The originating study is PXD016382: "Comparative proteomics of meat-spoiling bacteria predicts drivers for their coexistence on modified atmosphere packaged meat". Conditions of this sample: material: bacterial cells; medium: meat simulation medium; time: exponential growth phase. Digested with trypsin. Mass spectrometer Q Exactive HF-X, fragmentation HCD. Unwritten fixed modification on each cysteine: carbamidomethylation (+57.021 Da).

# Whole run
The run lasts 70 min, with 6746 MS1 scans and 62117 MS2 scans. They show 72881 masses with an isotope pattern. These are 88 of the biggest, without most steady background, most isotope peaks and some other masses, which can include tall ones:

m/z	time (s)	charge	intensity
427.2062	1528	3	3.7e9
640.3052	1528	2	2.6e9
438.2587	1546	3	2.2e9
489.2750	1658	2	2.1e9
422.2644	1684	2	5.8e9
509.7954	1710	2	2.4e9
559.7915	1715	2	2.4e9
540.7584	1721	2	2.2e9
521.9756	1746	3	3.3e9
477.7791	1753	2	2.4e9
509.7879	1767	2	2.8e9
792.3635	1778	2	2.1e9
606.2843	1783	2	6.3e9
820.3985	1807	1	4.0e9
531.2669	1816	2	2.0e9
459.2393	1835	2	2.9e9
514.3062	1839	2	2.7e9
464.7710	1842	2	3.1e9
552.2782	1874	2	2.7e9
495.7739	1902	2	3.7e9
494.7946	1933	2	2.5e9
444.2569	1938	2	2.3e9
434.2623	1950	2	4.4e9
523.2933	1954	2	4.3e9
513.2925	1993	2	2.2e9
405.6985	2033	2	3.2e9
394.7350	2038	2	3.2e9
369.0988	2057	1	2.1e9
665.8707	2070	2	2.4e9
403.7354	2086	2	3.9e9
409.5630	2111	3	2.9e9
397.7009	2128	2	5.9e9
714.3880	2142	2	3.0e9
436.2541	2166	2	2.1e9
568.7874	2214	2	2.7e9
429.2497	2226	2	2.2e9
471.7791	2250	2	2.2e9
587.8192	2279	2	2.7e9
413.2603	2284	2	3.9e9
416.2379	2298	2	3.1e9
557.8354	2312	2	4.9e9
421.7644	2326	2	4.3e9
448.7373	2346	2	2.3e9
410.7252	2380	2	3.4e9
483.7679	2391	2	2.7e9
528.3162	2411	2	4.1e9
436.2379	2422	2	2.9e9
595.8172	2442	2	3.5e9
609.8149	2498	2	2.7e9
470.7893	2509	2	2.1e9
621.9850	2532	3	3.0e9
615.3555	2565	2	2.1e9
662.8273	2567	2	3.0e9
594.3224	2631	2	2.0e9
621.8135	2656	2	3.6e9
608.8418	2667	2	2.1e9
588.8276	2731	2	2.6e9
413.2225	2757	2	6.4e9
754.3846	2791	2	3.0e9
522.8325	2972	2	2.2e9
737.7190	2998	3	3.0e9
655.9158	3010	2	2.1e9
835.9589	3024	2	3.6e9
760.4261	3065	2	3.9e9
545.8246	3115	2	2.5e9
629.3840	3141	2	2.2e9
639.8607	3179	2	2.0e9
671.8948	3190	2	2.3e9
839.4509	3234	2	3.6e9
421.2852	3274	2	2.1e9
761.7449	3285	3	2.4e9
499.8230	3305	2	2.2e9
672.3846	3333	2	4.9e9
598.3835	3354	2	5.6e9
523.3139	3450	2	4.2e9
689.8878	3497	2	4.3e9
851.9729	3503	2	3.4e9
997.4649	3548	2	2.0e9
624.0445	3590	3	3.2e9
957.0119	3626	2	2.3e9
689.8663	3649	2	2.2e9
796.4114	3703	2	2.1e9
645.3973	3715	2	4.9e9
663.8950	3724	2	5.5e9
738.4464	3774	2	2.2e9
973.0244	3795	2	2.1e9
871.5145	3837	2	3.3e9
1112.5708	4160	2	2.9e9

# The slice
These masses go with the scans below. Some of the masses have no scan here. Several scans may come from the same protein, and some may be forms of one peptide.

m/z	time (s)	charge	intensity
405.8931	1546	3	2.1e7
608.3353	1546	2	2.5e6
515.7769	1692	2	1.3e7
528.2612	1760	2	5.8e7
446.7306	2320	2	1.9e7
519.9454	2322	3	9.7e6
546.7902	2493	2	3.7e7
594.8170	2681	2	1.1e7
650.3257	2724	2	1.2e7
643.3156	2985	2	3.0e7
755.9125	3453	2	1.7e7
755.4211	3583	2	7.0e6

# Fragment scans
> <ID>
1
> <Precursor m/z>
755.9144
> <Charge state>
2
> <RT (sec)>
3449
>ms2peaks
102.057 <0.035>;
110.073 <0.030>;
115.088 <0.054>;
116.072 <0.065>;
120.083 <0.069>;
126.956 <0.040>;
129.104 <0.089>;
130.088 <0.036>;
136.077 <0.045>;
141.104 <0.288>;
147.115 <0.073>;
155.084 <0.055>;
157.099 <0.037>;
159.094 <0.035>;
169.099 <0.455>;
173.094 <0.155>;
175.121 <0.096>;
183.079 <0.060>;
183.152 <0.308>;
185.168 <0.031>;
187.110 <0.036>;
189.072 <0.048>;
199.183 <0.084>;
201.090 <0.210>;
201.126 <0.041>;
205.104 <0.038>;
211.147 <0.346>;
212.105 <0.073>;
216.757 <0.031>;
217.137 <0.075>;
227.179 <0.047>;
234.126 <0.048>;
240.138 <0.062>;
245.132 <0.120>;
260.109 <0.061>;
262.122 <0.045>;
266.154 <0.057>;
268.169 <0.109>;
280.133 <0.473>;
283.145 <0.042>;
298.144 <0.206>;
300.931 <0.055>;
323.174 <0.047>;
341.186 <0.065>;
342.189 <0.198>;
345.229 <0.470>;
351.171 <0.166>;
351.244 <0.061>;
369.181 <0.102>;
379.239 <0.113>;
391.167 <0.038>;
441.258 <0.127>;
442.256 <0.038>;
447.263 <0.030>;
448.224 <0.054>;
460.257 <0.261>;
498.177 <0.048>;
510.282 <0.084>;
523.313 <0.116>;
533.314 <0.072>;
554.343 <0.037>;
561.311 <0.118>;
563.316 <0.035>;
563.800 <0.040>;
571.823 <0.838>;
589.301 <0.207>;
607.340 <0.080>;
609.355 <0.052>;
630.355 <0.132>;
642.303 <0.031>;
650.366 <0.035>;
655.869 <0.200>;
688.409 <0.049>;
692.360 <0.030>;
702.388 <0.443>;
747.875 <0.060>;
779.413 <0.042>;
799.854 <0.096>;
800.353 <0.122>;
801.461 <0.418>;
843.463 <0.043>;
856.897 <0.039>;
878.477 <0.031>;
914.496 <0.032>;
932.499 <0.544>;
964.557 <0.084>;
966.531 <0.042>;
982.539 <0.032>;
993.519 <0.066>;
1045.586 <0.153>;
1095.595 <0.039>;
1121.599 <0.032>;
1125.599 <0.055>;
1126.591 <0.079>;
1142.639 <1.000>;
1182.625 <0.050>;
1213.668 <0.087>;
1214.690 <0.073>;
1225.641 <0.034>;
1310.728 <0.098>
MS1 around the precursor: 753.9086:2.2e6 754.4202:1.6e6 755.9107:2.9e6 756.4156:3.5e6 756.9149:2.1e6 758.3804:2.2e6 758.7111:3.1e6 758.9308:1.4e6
Candidate: EAPAPLMVLEN(deam)GIR
Assignment confidence: 0.99
Source protein: Class I SAM-dependent rRNA methyltransferase (CKN69_12865, A0A2R8A2A3)
Ion assignments: y1 at 175.121, y3 at 345.229, y4 at 460.257, y5 at 589.301, y6 at 702.388, y7 at 801.461, y8 at 932.499, y9 at 1045.586, y10 at 1142.639, y10²⁺ at 571.823, y11 at 1213.668, y11²⁺ at 607.340, y12 at 1310.728, y12²⁺ at 655.869, b2 at 201.090, b3 at 298.144, b4 at 369.181, y8-H2O at 914.496, b2-H2O at 183.079, b3-H2O at 280.133, b4-H2O at 351.171, b5-H2O at 448.224, b6-H2O at 561.311, b7-H2O at 692.360, a1 at 102.057, a2 at 173.094, a4 at 341.186, internal AP-CO at 141.104, internal AP at 169.099, internal PL-CO at 183.152, internal PL at 211.147, internal APA at 240.138, internal PAP at 266.154, internal PLM at 342.189, internal PAPL at 379.239, internal PLMV at 441.258, internal PAPLM at 510.282, internal PLMVL at 554.343, internal PAPLMV at 609.355

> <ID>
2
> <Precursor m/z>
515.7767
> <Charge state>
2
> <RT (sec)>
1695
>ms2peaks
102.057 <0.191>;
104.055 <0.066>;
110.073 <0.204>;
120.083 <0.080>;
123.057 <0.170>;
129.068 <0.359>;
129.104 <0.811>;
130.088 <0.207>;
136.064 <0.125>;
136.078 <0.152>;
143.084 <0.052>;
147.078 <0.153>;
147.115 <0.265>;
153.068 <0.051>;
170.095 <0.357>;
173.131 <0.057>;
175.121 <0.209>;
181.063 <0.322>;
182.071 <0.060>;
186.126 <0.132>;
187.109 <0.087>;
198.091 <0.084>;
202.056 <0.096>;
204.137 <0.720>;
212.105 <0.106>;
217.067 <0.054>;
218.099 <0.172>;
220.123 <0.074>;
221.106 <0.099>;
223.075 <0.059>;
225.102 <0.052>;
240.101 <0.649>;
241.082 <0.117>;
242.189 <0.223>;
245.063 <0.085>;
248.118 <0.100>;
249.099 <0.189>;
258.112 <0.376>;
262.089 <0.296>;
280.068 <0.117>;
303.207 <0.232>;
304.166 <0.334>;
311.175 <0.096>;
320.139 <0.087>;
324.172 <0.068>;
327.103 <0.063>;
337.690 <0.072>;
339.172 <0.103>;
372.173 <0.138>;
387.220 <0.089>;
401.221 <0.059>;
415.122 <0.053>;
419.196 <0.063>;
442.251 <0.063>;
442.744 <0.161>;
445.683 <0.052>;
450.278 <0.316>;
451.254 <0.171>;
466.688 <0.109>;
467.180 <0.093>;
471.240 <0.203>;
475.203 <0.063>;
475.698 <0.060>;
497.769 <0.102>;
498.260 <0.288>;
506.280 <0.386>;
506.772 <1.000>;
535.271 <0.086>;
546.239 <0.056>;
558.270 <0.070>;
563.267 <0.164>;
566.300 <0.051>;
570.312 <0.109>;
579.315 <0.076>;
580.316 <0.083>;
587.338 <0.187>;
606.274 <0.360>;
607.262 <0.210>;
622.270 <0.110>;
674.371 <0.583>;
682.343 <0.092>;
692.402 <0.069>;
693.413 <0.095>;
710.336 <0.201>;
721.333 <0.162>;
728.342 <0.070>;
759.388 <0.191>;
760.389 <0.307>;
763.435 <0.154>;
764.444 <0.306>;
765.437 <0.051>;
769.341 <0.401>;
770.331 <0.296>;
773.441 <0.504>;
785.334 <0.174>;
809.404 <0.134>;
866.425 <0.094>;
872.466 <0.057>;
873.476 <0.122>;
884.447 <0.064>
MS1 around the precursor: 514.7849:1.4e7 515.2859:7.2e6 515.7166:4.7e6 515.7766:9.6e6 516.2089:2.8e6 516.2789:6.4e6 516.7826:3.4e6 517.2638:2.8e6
Candidate: EQVSHFVGK
Assignment confidence: 0.99
Source protein: Class I SAM-dependent rRNA methyltransferase (CKN69_12865, A0A2R8A2A3)
Ion assignments: y1 at 147.115, y2 at 204.137, y3 at 303.207, y4 at 450.278, y5 at 587.338, y6 at 674.371, y6²⁺ at 337.690, y7 at 773.441, y7²⁺ at 387.220, y8²⁺ at 451.254, b2 at 258.112, b6 at 728.342, y1-H2O at 129.104, y1-NH3 at 130.088, y2-H2O at 186.126, y2-NH3 at 187.109, y5-NH3 at 570.312, y8-H2O²⁺ at 442.251, y8-NH3²⁺ at 442.744, b2-H2O at 240.101, b2-NH3 at 241.082, b3-H2O at 339.172, b5-H2O at 563.267, b6-H2O at 710.336, b7-H2O at 809.404, b8-H2O at 866.425, a1 at 102.057, p-H2O²⁺ at 506.772, internal VSH at 324.172, internal SHF at 372.173, internal VSHF at 471.240, Imm-H at 110.073, Imm-F at 120.083

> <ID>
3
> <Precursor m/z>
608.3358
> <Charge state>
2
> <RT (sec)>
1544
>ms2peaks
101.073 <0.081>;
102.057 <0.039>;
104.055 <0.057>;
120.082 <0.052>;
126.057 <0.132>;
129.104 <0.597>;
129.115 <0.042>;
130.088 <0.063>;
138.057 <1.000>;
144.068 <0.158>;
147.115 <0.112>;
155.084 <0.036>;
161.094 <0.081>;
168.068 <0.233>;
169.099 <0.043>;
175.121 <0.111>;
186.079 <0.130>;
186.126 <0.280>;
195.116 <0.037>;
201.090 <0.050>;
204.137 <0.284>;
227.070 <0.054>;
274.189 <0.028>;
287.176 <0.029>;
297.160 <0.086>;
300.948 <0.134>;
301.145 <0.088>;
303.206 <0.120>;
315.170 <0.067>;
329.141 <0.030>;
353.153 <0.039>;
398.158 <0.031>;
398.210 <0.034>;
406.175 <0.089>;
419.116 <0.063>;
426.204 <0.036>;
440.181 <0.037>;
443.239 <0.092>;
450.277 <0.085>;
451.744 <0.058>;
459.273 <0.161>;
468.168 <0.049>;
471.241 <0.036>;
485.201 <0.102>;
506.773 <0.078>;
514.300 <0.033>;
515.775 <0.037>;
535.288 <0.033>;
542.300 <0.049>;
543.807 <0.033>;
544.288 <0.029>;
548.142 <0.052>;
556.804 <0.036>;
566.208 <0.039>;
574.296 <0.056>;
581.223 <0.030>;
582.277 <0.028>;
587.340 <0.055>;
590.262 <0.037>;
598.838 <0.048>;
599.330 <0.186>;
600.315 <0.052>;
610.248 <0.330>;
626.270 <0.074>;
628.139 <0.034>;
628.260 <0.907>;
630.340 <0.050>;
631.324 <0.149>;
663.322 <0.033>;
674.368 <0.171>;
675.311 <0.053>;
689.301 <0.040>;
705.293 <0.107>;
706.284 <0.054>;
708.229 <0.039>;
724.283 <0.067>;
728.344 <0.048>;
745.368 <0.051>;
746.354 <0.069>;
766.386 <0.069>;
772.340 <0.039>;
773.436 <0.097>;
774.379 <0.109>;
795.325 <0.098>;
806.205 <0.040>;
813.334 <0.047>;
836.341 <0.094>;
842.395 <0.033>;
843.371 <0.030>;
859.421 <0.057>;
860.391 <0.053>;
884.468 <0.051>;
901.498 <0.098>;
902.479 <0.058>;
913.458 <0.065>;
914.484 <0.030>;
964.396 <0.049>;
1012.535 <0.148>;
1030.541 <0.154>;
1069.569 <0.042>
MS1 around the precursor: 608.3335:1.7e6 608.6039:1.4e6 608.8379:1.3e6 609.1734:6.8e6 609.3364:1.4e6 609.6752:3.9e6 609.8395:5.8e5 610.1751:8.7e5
Compared with scan 2, the neutral mass is about 185.12 Da heavier. Recurring here: that scan's y1, y2, y3, y4, y5, y6 and y7. Shifted by that mass: that scan's b6 to 913.458 (b8 here).
Candidate: GKEQVSHFVGK
Assignment confidence: 0.99
Source protein: Class I SAM-dependent rRNA methyltransferase (CKN69_12865, A0A2R8A2A3)
Ion assignments: y1 at 147.115, y2 at 204.137, y3 at 303.206, y4 at 450.277, y5 at 587.340, y6 at 674.368, y7 at 773.436, y8 at 901.498, y9 at 1030.541, y9²⁺ at 515.775, b2 at 186.126, b3 at 315.170, b5 at 542.300, b7 at 766.386, b8 at 913.458, b9 at 1012.535, b9²⁺ at 506.773, b10 at 1069.569, b10²⁺ at 535.288, y1-H2O at 129.104, y1-NH3 at 130.088, y8-NH3 at 884.468, b2-NH3 at 169.099, b3-H2O at 297.160, b4-NH3 at 426.204, a3 at 287.176, p-H2O²⁺ at 599.330, internal VSHF at 471.241, Imm-Q at 101.073, Imm-E at 102.057, Imm-F at 120.082

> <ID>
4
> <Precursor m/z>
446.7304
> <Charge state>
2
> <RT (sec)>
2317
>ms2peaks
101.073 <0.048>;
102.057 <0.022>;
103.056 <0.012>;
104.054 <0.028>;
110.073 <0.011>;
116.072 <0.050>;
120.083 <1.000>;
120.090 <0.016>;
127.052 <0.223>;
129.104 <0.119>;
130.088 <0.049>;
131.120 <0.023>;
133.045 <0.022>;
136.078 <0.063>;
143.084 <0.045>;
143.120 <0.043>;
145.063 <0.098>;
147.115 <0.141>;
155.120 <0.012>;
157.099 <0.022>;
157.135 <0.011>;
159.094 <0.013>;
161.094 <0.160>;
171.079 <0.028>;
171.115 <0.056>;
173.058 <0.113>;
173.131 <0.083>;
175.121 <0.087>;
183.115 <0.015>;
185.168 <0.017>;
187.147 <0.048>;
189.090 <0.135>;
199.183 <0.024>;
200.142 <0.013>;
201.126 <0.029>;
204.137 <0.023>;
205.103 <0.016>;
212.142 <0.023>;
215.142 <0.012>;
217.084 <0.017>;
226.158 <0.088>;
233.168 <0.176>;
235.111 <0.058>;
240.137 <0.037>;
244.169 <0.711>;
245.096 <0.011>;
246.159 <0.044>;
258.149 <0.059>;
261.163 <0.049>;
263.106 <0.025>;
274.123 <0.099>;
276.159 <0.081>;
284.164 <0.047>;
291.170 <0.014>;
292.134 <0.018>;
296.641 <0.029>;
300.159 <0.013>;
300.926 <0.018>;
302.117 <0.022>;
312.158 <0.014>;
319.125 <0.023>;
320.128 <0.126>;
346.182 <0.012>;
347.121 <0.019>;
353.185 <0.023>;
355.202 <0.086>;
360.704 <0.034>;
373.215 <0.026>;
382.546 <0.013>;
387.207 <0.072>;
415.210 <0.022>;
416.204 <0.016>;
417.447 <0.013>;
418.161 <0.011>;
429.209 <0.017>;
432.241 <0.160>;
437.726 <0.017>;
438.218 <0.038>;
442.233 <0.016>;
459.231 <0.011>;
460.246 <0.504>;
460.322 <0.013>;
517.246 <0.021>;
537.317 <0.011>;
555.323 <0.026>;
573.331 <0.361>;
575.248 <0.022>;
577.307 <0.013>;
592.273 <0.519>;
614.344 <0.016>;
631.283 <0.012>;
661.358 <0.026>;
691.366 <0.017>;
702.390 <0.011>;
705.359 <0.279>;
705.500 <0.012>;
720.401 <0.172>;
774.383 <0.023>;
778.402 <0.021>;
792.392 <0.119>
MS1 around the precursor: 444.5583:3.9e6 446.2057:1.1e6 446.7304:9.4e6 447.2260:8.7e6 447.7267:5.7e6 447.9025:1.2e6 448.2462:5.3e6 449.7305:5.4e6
Candidate: GDFLSEPK
Assignment confidence: 0.99
Source protein: Class I SAM-dependent rRNA methyltransferase (CKN69_12865, A0A2R8A2A3)
Ion assignments: y1 at 147.115, y2 at 244.169, y3 at 373.215, y4 at 460.246, y5 at 573.331, y6 at 720.401, y6²⁺ at 360.704, b2 at 173.058, b3 at 320.128, y1-H2O at 129.104, y1-NH3 at 130.088, y2-H2O at 226.158, y3-H2O at 355.202, y4-H2O at 442.233, y5-H2O at 555.323, y6-H2O at 702.390, b3-H2O at 302.117, b6-H2O at 631.283, a2 at 145.063, a3 at 292.134, p-H2O²⁺ at 437.726, p-NH3²⁺ at 438.218, internal LS-CO at 173.131, internal LS-H2O at 183.115, internal LS at 201.126, internal SE at 217.084, internal FL-CO at 233.168, internal DF-CO at 235.111, internal FL at 261.163, internal DF at 263.106, Imm-E at 102.057, Imm-F at 120.083
Further peaks fit a co-eluting peptide: TSICWAR (2+), giving y1 at 175.121, b2 at 189.090, y2 at 246.159, y3 at 432.241, y4 at 592.273, y5 at 705.359, y6 at 792.392

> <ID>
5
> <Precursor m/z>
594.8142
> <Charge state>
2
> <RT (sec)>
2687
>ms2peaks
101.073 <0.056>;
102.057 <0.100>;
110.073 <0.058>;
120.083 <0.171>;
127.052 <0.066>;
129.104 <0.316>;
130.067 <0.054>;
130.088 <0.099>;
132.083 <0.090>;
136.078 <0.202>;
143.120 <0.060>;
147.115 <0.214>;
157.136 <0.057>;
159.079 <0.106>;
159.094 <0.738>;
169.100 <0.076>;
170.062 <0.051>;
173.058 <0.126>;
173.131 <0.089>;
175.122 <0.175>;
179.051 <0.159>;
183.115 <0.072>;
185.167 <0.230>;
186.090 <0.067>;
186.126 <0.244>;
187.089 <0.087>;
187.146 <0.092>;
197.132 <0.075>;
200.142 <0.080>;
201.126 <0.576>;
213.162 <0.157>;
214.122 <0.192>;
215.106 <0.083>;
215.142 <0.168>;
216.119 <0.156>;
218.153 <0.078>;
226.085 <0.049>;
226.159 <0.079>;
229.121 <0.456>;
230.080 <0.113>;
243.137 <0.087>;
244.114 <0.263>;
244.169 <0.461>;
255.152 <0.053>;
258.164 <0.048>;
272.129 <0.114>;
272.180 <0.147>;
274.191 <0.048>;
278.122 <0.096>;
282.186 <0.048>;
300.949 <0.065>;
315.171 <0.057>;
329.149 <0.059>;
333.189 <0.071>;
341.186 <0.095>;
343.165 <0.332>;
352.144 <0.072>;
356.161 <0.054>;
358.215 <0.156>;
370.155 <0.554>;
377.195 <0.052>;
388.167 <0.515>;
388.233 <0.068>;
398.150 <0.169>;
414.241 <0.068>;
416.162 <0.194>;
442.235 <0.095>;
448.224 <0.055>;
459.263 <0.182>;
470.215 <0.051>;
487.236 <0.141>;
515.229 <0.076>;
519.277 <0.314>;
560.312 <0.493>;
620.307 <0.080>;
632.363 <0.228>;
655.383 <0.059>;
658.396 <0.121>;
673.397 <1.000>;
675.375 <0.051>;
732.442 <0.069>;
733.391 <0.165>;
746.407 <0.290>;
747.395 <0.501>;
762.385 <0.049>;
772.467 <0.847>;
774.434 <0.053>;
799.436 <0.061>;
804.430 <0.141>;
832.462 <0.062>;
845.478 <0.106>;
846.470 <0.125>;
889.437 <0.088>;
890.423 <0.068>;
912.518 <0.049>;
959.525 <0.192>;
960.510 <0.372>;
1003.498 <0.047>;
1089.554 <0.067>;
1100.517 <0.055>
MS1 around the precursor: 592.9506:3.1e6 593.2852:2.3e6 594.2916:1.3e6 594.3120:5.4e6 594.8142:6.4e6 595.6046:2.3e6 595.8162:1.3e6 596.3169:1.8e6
Candidate: GDGWVLTTNPK isolated at M+1
Assignment confidence: 0.99
Source protein: Class I SAM-dependent rRNA methyltransferase (CKN69_12865, A0A2R8A2A3)
Ion assignments: y1 at 147.115, y2 at 244.169, y3 at 358.215, y4 at 459.263, y5 at 560.312, y6 at 673.397, y7 at 772.467, b2 at 173.058, b3 at 230.080, b4 at 416.162, b5 at 515.229, y1-H2O at 129.104, y1-NH3 at 130.088, y2-H2O at 226.159, y3-NH3 at 341.186, y4-NH3 at 442.235, y6-H2O at 655.383, b4-H2O at 398.150, a4 at 388.167, a5 at 487.236, Imm-W at 159.094

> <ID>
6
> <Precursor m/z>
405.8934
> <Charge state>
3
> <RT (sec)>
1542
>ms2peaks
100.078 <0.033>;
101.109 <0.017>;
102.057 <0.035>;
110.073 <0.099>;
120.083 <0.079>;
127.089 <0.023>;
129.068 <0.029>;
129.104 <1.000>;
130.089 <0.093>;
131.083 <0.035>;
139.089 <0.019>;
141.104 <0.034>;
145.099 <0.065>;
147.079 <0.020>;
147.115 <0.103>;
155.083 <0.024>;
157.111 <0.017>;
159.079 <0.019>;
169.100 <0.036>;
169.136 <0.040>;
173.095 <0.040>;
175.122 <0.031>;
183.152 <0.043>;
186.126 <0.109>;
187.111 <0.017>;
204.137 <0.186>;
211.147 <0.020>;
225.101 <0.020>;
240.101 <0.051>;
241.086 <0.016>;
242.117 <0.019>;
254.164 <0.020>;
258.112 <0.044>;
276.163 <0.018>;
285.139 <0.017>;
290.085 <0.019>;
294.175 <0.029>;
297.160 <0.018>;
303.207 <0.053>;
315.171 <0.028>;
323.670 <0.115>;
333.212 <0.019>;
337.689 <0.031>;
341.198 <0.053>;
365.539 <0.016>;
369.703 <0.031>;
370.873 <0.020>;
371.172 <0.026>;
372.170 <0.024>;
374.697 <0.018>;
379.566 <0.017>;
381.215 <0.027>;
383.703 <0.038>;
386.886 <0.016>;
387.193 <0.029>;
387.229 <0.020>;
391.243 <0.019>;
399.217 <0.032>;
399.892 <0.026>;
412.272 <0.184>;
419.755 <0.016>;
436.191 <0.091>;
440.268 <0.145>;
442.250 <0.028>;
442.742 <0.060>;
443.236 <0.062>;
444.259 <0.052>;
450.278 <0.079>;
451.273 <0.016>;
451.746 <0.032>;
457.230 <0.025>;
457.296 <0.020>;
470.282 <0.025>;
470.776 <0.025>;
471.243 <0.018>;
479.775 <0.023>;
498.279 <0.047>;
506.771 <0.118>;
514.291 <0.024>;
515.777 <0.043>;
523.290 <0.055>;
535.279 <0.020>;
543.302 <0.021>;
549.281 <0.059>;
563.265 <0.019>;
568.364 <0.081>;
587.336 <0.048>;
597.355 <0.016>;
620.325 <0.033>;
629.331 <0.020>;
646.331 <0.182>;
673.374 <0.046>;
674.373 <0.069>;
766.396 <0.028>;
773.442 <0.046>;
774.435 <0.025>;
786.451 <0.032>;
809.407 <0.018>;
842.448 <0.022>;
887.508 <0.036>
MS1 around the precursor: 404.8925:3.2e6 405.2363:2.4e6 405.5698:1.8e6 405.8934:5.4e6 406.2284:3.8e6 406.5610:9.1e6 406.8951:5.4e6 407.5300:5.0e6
Same neutral mass as scan 3, at another charge and at about the same time. Shared peaks include scan 3's y1, y2, y3, y4, y5, y6, y7 and y9²⁺.
Candidate: GKEQVSHFVGK
Assignment confidence: 0.99
Source protein: Class I SAM-dependent rRNA methyltransferase (CKN69_12865, A0A2R8A2A3)
Ion assignments: y1 at 147.115, y2 at 204.137, y3 at 303.207, y4 at 450.278, y5 at 587.336, y5²⁺ at 294.175, y6 at 674.373, y6²⁺ at 337.689, y7 at 773.442, y7²⁺ at 387.229, y9²⁺ at 515.777, y10³⁺ at 386.886, b2 at 186.126, b3 at 315.171, b4 at 443.236, b6 at 629.331, b7 at 766.396, b7²⁺ at 383.703, b9²⁺ at 506.771, b10²⁺ at 535.279, y1-H2O at 129.104, y1-NH3 at 130.089, y2-NH3 at 187.111, y8-H2O²⁺ at 442.250, y8-NH3²⁺ at 442.742, b2-NH3 at 169.100, b3-H2O at 297.160, b7-H2O²⁺ at 374.697, p-H2O³⁺ at 399.892, internal SHF at 372.170, internal VSHF at 471.243, Imm-K at 101.109, Imm-E at 102.057, Imm-H at 110.073, Imm-F at 120.083

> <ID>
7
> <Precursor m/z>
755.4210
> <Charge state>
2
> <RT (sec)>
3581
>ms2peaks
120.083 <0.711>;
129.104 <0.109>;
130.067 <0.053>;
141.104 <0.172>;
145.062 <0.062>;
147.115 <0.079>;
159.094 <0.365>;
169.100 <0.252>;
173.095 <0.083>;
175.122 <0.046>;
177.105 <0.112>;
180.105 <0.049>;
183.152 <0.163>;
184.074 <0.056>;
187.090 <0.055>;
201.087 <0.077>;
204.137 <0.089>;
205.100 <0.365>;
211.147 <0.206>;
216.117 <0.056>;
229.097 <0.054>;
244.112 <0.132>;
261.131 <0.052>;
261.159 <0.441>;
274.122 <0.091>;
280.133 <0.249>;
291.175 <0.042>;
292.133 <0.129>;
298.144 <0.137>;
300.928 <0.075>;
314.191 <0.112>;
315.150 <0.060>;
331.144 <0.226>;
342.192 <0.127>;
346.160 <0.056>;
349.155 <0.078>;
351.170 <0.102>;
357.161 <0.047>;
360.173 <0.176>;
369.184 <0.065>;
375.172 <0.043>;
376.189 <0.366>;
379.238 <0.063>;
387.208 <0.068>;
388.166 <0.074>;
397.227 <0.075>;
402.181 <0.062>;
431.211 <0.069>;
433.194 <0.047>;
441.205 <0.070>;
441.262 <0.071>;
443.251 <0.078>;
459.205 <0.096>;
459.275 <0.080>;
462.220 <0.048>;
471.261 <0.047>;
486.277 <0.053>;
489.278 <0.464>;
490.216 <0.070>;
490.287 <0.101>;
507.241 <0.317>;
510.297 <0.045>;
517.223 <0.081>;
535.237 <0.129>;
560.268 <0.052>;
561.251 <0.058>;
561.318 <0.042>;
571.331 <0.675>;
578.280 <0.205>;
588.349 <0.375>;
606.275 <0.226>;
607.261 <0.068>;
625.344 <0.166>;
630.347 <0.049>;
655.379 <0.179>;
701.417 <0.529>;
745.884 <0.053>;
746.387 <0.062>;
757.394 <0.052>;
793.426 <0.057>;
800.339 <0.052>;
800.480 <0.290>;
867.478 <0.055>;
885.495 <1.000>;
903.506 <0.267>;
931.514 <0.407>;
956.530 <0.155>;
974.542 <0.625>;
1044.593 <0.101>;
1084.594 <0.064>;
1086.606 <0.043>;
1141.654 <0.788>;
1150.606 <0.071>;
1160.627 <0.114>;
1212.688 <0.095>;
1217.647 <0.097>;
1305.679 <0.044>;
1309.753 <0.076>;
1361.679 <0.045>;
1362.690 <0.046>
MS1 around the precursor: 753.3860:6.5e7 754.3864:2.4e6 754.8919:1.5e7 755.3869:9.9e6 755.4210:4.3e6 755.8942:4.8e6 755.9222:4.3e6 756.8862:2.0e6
Compared with scan 1, this peptide measures about 0.99 Da lighter. The peaks in common include that scan's b2, b3, b4 and y1. Shifted by that mass: scan 1's y4 to 459.275, y7 to 800.480, y8 to 931.514, y9 to 1044.593, y10 to 1141.654.
Candidate: EAPAPLMVLENGIR
Assignment confidence: 0.99
Source protein: Class I SAM-dependent rRNA methyltransferase (CKN69_12865, A0A2R8A2A3)
Ion assignments: y1 at 175.122, y4 at 459.275, y7 at 800.480, y8 at 931.514, y9 at 1044.593, y10 at 1141.654, y10²⁺ at 571.331, y11 at 1212.688, y12 at 1309.753, y12²⁺ at 655.379, b2 at 201.087, b3 at 298.144, b4 at 369.184, y4-H2O at 441.262, b3-H2O at 280.133, b4-H2O at 351.170, b6-H2O at 561.318, a2 at 173.095, internal PLM at 342.192, internal PAPL at 379.238

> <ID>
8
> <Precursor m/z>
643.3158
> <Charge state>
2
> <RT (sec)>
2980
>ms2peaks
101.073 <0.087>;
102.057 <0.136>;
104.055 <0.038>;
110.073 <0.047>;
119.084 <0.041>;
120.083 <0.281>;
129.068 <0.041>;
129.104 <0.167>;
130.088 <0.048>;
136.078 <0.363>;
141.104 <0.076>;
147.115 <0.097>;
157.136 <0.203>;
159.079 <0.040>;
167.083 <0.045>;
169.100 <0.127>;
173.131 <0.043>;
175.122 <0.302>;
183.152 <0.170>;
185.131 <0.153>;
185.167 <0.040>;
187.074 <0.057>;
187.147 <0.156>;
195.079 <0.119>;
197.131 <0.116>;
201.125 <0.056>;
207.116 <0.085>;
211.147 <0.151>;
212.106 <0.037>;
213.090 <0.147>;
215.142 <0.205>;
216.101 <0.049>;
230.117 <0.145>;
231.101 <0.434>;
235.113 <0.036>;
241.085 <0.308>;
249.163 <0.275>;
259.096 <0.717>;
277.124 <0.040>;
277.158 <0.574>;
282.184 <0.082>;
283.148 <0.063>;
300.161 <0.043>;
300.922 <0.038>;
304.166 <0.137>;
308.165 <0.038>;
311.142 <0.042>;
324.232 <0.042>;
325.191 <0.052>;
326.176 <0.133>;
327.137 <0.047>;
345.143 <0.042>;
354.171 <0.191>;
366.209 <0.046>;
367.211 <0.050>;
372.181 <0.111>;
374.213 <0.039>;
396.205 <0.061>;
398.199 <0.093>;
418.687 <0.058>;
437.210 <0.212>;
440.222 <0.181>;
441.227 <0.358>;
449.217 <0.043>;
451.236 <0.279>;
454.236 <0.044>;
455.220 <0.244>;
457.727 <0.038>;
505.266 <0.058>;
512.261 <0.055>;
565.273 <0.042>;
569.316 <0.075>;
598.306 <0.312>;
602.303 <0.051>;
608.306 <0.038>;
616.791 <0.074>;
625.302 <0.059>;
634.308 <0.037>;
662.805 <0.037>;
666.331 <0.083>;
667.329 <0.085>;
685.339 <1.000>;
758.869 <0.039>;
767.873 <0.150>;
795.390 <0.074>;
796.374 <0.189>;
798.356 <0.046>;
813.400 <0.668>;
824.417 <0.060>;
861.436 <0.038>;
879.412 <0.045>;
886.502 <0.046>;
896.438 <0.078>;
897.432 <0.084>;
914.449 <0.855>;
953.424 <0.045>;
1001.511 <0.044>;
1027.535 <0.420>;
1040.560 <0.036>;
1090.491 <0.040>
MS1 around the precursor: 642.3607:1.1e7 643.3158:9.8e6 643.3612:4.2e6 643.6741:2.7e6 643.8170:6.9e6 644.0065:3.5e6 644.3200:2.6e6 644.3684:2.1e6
Candidate: EELTQSFFER
Assignment confidence: 0.99
Source protein: Class I SAM-dependent rRNA methyltransferase (CKN69_12865, A0A2R8A2A3)
Ion assignments: y1 at 175.122, y2 at 304.166, y3 at 451.236, y4 at 598.306, y5 at 685.339, y6 at 813.400, y7 at 914.449, y7²⁺ at 457.727, y8 at 1027.535, b2 at 259.096, b3 at 372.181, y5-H2O at 667.329, y6-H2O at 795.390, y6-NH3 at 796.374, y6-H2O²⁺ at 398.199, y7-H2O at 896.438, y7-NH3²⁺ at 449.217, y8-H2O²⁺ at 505.266, b2-H2O at 241.085, b3-H2O at 354.171, b4-H2O at 455.220, a1 at 102.057, a2 at 231.101, p-H2O²⁺ at 634.308, internal LT-CO at 187.147, internal LT-H2O at 197.131, internal SF-CO at 207.116, internal TQ-H2O at 212.106, internal LT at 215.142, internal QS at 216.101, internal TQ at 230.117, internal SF at 235.113, internal FE at 277.124, Imm-Q at 101.073, Imm-F at 120.083

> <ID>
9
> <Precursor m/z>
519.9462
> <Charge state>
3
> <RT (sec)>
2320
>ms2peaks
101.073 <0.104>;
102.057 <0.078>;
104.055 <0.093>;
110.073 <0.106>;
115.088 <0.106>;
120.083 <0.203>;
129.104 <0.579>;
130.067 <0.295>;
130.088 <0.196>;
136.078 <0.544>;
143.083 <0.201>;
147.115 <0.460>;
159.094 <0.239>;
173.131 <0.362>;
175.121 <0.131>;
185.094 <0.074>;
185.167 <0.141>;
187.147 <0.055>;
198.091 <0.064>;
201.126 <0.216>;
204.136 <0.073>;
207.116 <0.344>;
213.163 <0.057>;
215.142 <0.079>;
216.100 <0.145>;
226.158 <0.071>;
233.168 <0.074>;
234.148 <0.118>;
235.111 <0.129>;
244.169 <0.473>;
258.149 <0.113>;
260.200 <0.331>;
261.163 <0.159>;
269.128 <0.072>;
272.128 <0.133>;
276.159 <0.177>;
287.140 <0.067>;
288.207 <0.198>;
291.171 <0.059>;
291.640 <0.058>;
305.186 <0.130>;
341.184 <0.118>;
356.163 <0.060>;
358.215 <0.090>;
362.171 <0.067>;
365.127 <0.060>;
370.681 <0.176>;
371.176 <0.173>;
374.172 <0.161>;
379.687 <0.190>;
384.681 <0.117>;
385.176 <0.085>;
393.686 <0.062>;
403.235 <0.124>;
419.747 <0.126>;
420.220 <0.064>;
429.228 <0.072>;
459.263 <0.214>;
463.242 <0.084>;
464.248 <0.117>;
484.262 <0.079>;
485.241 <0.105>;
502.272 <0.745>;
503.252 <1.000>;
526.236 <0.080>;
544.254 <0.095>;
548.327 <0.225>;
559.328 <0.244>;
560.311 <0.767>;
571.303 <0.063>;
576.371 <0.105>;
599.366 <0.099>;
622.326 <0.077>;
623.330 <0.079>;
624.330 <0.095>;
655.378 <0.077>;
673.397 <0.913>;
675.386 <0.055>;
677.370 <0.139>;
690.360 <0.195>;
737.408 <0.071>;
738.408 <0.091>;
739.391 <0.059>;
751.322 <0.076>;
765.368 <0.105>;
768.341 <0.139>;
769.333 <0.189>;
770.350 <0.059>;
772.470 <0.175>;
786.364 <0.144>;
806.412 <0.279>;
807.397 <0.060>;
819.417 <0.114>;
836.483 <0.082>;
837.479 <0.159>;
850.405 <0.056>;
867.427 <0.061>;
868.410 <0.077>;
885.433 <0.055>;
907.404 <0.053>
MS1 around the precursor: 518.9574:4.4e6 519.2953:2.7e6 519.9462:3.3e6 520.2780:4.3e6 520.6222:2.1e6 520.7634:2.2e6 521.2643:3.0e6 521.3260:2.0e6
Candidate: QNKGDGWVLTTNPK
Assignment confidence: 0.99
Source protein: Class I SAM-dependent rRNA methyltransferase (CKN69_12865, A0A2R8A2A3)
Ion assignments: y1 at 147.115, y2 at 244.169, y3 at 358.215, y4 at 459.263, y5 at 560.311, y6 at 673.397, y7 at 772.470, b7 at 786.364, b7²⁺ at 393.686, b8 at 885.433, y1-H2O at 129.104, y1-NH3 at 130.088, y2-H2O at 226.158, y3-NH3 at 341.184, b5-NH3 at 526.236, b6-H2O²⁺ at 291.640, b7-NH3 at 769.333, b7-H2O²⁺ at 384.681, b7-NH3²⁺ at 385.176, b8-H2O at 867.427, b8-NH3 at 868.410, a1 at 101.073, Imm-W at 159.094

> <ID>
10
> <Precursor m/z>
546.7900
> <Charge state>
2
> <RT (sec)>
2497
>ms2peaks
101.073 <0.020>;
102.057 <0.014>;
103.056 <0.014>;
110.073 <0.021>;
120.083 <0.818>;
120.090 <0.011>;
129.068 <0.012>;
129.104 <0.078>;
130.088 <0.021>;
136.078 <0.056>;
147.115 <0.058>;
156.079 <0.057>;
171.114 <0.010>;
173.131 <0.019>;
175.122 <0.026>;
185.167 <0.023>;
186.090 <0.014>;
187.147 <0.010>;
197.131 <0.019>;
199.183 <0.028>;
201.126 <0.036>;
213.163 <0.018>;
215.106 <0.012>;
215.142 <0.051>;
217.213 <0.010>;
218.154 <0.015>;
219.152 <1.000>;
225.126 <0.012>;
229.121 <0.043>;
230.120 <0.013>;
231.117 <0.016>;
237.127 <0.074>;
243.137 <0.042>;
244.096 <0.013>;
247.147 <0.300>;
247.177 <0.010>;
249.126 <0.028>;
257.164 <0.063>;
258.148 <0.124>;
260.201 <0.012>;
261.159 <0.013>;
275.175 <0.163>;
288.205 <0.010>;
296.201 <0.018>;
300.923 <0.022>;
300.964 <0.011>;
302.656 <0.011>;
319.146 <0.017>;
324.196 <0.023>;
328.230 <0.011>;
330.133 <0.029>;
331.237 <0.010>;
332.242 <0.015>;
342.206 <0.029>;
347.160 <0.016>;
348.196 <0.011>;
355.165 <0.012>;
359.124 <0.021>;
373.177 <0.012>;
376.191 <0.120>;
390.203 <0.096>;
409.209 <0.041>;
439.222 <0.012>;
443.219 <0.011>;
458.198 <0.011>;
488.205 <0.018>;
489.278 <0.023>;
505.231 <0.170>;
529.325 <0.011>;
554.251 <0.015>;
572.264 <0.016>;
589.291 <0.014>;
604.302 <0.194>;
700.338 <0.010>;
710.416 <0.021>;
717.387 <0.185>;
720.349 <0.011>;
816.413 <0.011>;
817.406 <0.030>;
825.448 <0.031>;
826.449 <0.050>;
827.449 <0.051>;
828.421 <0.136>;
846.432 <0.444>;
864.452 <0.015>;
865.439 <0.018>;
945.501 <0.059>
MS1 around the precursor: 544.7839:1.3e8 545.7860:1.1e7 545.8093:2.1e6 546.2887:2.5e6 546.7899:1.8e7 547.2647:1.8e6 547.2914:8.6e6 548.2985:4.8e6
Candidate: FVELVDDQK
Assignment confidence: 0.99
Source protein: Class I SAM-dependent rRNA methyltransferase (CKN69_12865, A0A2R8A2A3)
Ion assignments: y1 at 147.115, y2 at 275.175, y3 at 390.203, y4 at 505.231, y5 at 604.302, y5²⁺ at 302.656, y6 at 717.387, y7 at 846.432, y8 at 945.501, b2 at 247.147, b3 at 376.191, b4 at 489.278, y1-H2O at 129.104, y1-NH3 at 130.088, y2-H2O at 257.164, y2-NH3 at 258.148, y3-NH3 at 373.177, y4-NH3 at 488.205, y7-H2O at 828.421, a2 at 219.152, a3 at 348.196, internal LV-CO at 185.167, internal VE-CO at 201.126, internal LV at 213.163, internal VD at 215.106, internal EL-CO at 215.142, internal EL-H2O at 225.126, internal VE at 229.121, internal EL at 243.137, internal DQ at 244.096, internal VEL-H2O at 324.196, internal VDD at 330.133, internal VEL at 342.206, internal DDQ at 359.124, internal LVDD at 443.219, internal VDDQ at 458.198, Imm-Q at 101.073, Imm-E at 102.057, Imm-F at 120.083

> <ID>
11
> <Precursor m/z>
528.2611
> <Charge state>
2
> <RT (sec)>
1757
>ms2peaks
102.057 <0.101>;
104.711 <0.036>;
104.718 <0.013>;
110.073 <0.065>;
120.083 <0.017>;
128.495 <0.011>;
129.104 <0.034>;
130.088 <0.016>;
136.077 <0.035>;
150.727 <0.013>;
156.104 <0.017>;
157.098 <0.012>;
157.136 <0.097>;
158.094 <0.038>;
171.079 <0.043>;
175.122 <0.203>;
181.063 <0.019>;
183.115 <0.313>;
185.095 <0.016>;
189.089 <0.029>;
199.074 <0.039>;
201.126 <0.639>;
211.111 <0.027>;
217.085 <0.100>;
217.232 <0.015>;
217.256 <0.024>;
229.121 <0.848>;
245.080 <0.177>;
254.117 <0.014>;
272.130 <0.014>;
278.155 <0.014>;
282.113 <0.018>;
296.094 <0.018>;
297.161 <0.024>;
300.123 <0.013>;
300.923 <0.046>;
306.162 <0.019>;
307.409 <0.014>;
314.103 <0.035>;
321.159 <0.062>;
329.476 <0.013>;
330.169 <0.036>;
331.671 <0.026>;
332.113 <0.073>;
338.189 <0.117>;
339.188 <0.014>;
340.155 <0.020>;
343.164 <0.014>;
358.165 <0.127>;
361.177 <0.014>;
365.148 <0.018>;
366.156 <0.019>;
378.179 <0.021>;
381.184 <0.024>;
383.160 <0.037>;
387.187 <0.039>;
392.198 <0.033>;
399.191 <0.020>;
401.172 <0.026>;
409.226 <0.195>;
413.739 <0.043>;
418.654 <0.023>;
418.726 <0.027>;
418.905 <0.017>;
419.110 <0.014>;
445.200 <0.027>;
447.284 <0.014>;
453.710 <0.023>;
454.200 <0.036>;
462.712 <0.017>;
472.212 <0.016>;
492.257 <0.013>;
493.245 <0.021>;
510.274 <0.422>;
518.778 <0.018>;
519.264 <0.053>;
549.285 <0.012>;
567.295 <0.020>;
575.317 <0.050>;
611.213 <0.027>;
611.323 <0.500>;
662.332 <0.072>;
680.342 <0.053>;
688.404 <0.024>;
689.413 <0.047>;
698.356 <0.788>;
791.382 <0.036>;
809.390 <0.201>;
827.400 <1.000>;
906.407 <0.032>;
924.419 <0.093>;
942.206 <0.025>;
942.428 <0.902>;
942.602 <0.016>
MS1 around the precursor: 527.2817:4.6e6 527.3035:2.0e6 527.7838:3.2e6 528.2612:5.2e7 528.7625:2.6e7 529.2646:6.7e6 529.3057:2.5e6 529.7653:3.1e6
Candidate: LDESTTAYR
Assignment confidence: 0.99
Source protein: Class I SAM-dependent rRNA methyltransferase (CKN69_12865, A0A2R8A2A3)
Ion assignments: y1 at 175.122, y2 at 338.189, y3 at 409.226, y4 at 510.274, y5 at 611.323, y5²⁺ at 306.162, y6 at 698.356, y7 at 827.400, y8 at 942.428, b2 at 229.121, b3 at 358.165, b4 at 445.200, y1-NH3 at 158.094, y2-NH3 at 321.159, y3-NH3 at 392.198, y4-NH3 at 493.245, y5-H2O²⁺ at 297.161, y6-H2O at 680.342, y7-H2O at 809.390, y8-H2O at 924.419, y8-H2O²⁺ at 462.712, b2-H2O at 211.111, b3-H2O at 340.155, a2 at 201.126, a3 at 330.169, internal ST-H2O at 171.079, internal ST at 189.089, internal ES-H2O at 199.074, internal ES at 217.085, internal DE at 245.080, internal DES-H2O at 314.103, internal DES at 332.113, internal STTA at 361.177, Imm-E at 102.057, Imm-Y at 136.077

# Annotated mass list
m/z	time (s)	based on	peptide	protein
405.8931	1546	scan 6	GKEQVSHFVGK	Class I SAM-dependent rRNA methyltransferase (A0A2R8A2A3)
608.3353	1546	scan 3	GKEQVSHFVGK	Class I SAM-dependent rRNA methyltransferase (A0A2R8A2A3)
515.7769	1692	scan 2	EQVSHFVGK	Class I SAM-dependent rRNA methyltransferase (A0A2R8A2A3)
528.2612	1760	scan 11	LDESTTAYR	Class I SAM-dependent rRNA methyltransferase (A0A2R8A2A3)
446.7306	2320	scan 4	GDFLSEPK	Class I SAM-dependent rRNA methyltransferase (A0A2R8A2A3)
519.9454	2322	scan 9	QNKGDGWVLTTNPK	Class I SAM-dependent rRNA methyltransferase (A0A2R8A2A3)
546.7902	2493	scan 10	FVELVDDQK	Class I SAM-dependent rRNA methyltransferase (A0A2R8A2A3)
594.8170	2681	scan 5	GDGWVLTTNPK isolated at M+1	Class I SAM-dependent rRNA methyltransferase (A0A2R8A2A3)
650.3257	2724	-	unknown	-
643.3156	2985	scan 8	EELTQSFFER	Class I SAM-dependent rRNA methyltransferase (A0A2R8A2A3)
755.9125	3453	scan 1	EAPAPLMVLEN(deam)GIR	Class I SAM-dependent rRNA methyltransferase (A0A2R8A2A3)
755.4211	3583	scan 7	EAPAPLMVLENGIR	Class I SAM-dependent rRNA methyltransferase (A0A2R8A2A3)

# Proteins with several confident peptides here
- Scans 1, 2, 3, 4, 5, 6, 7, 8, 9, 10 and 11: 9 peptides of Class I SAM-dependent rRNA methyltransferase (CKN69_12865, A0A2R8A2A3). These scans cover residues 24-31, 37-45, 56-79, 93-101 and 162-186 of its 392 residues.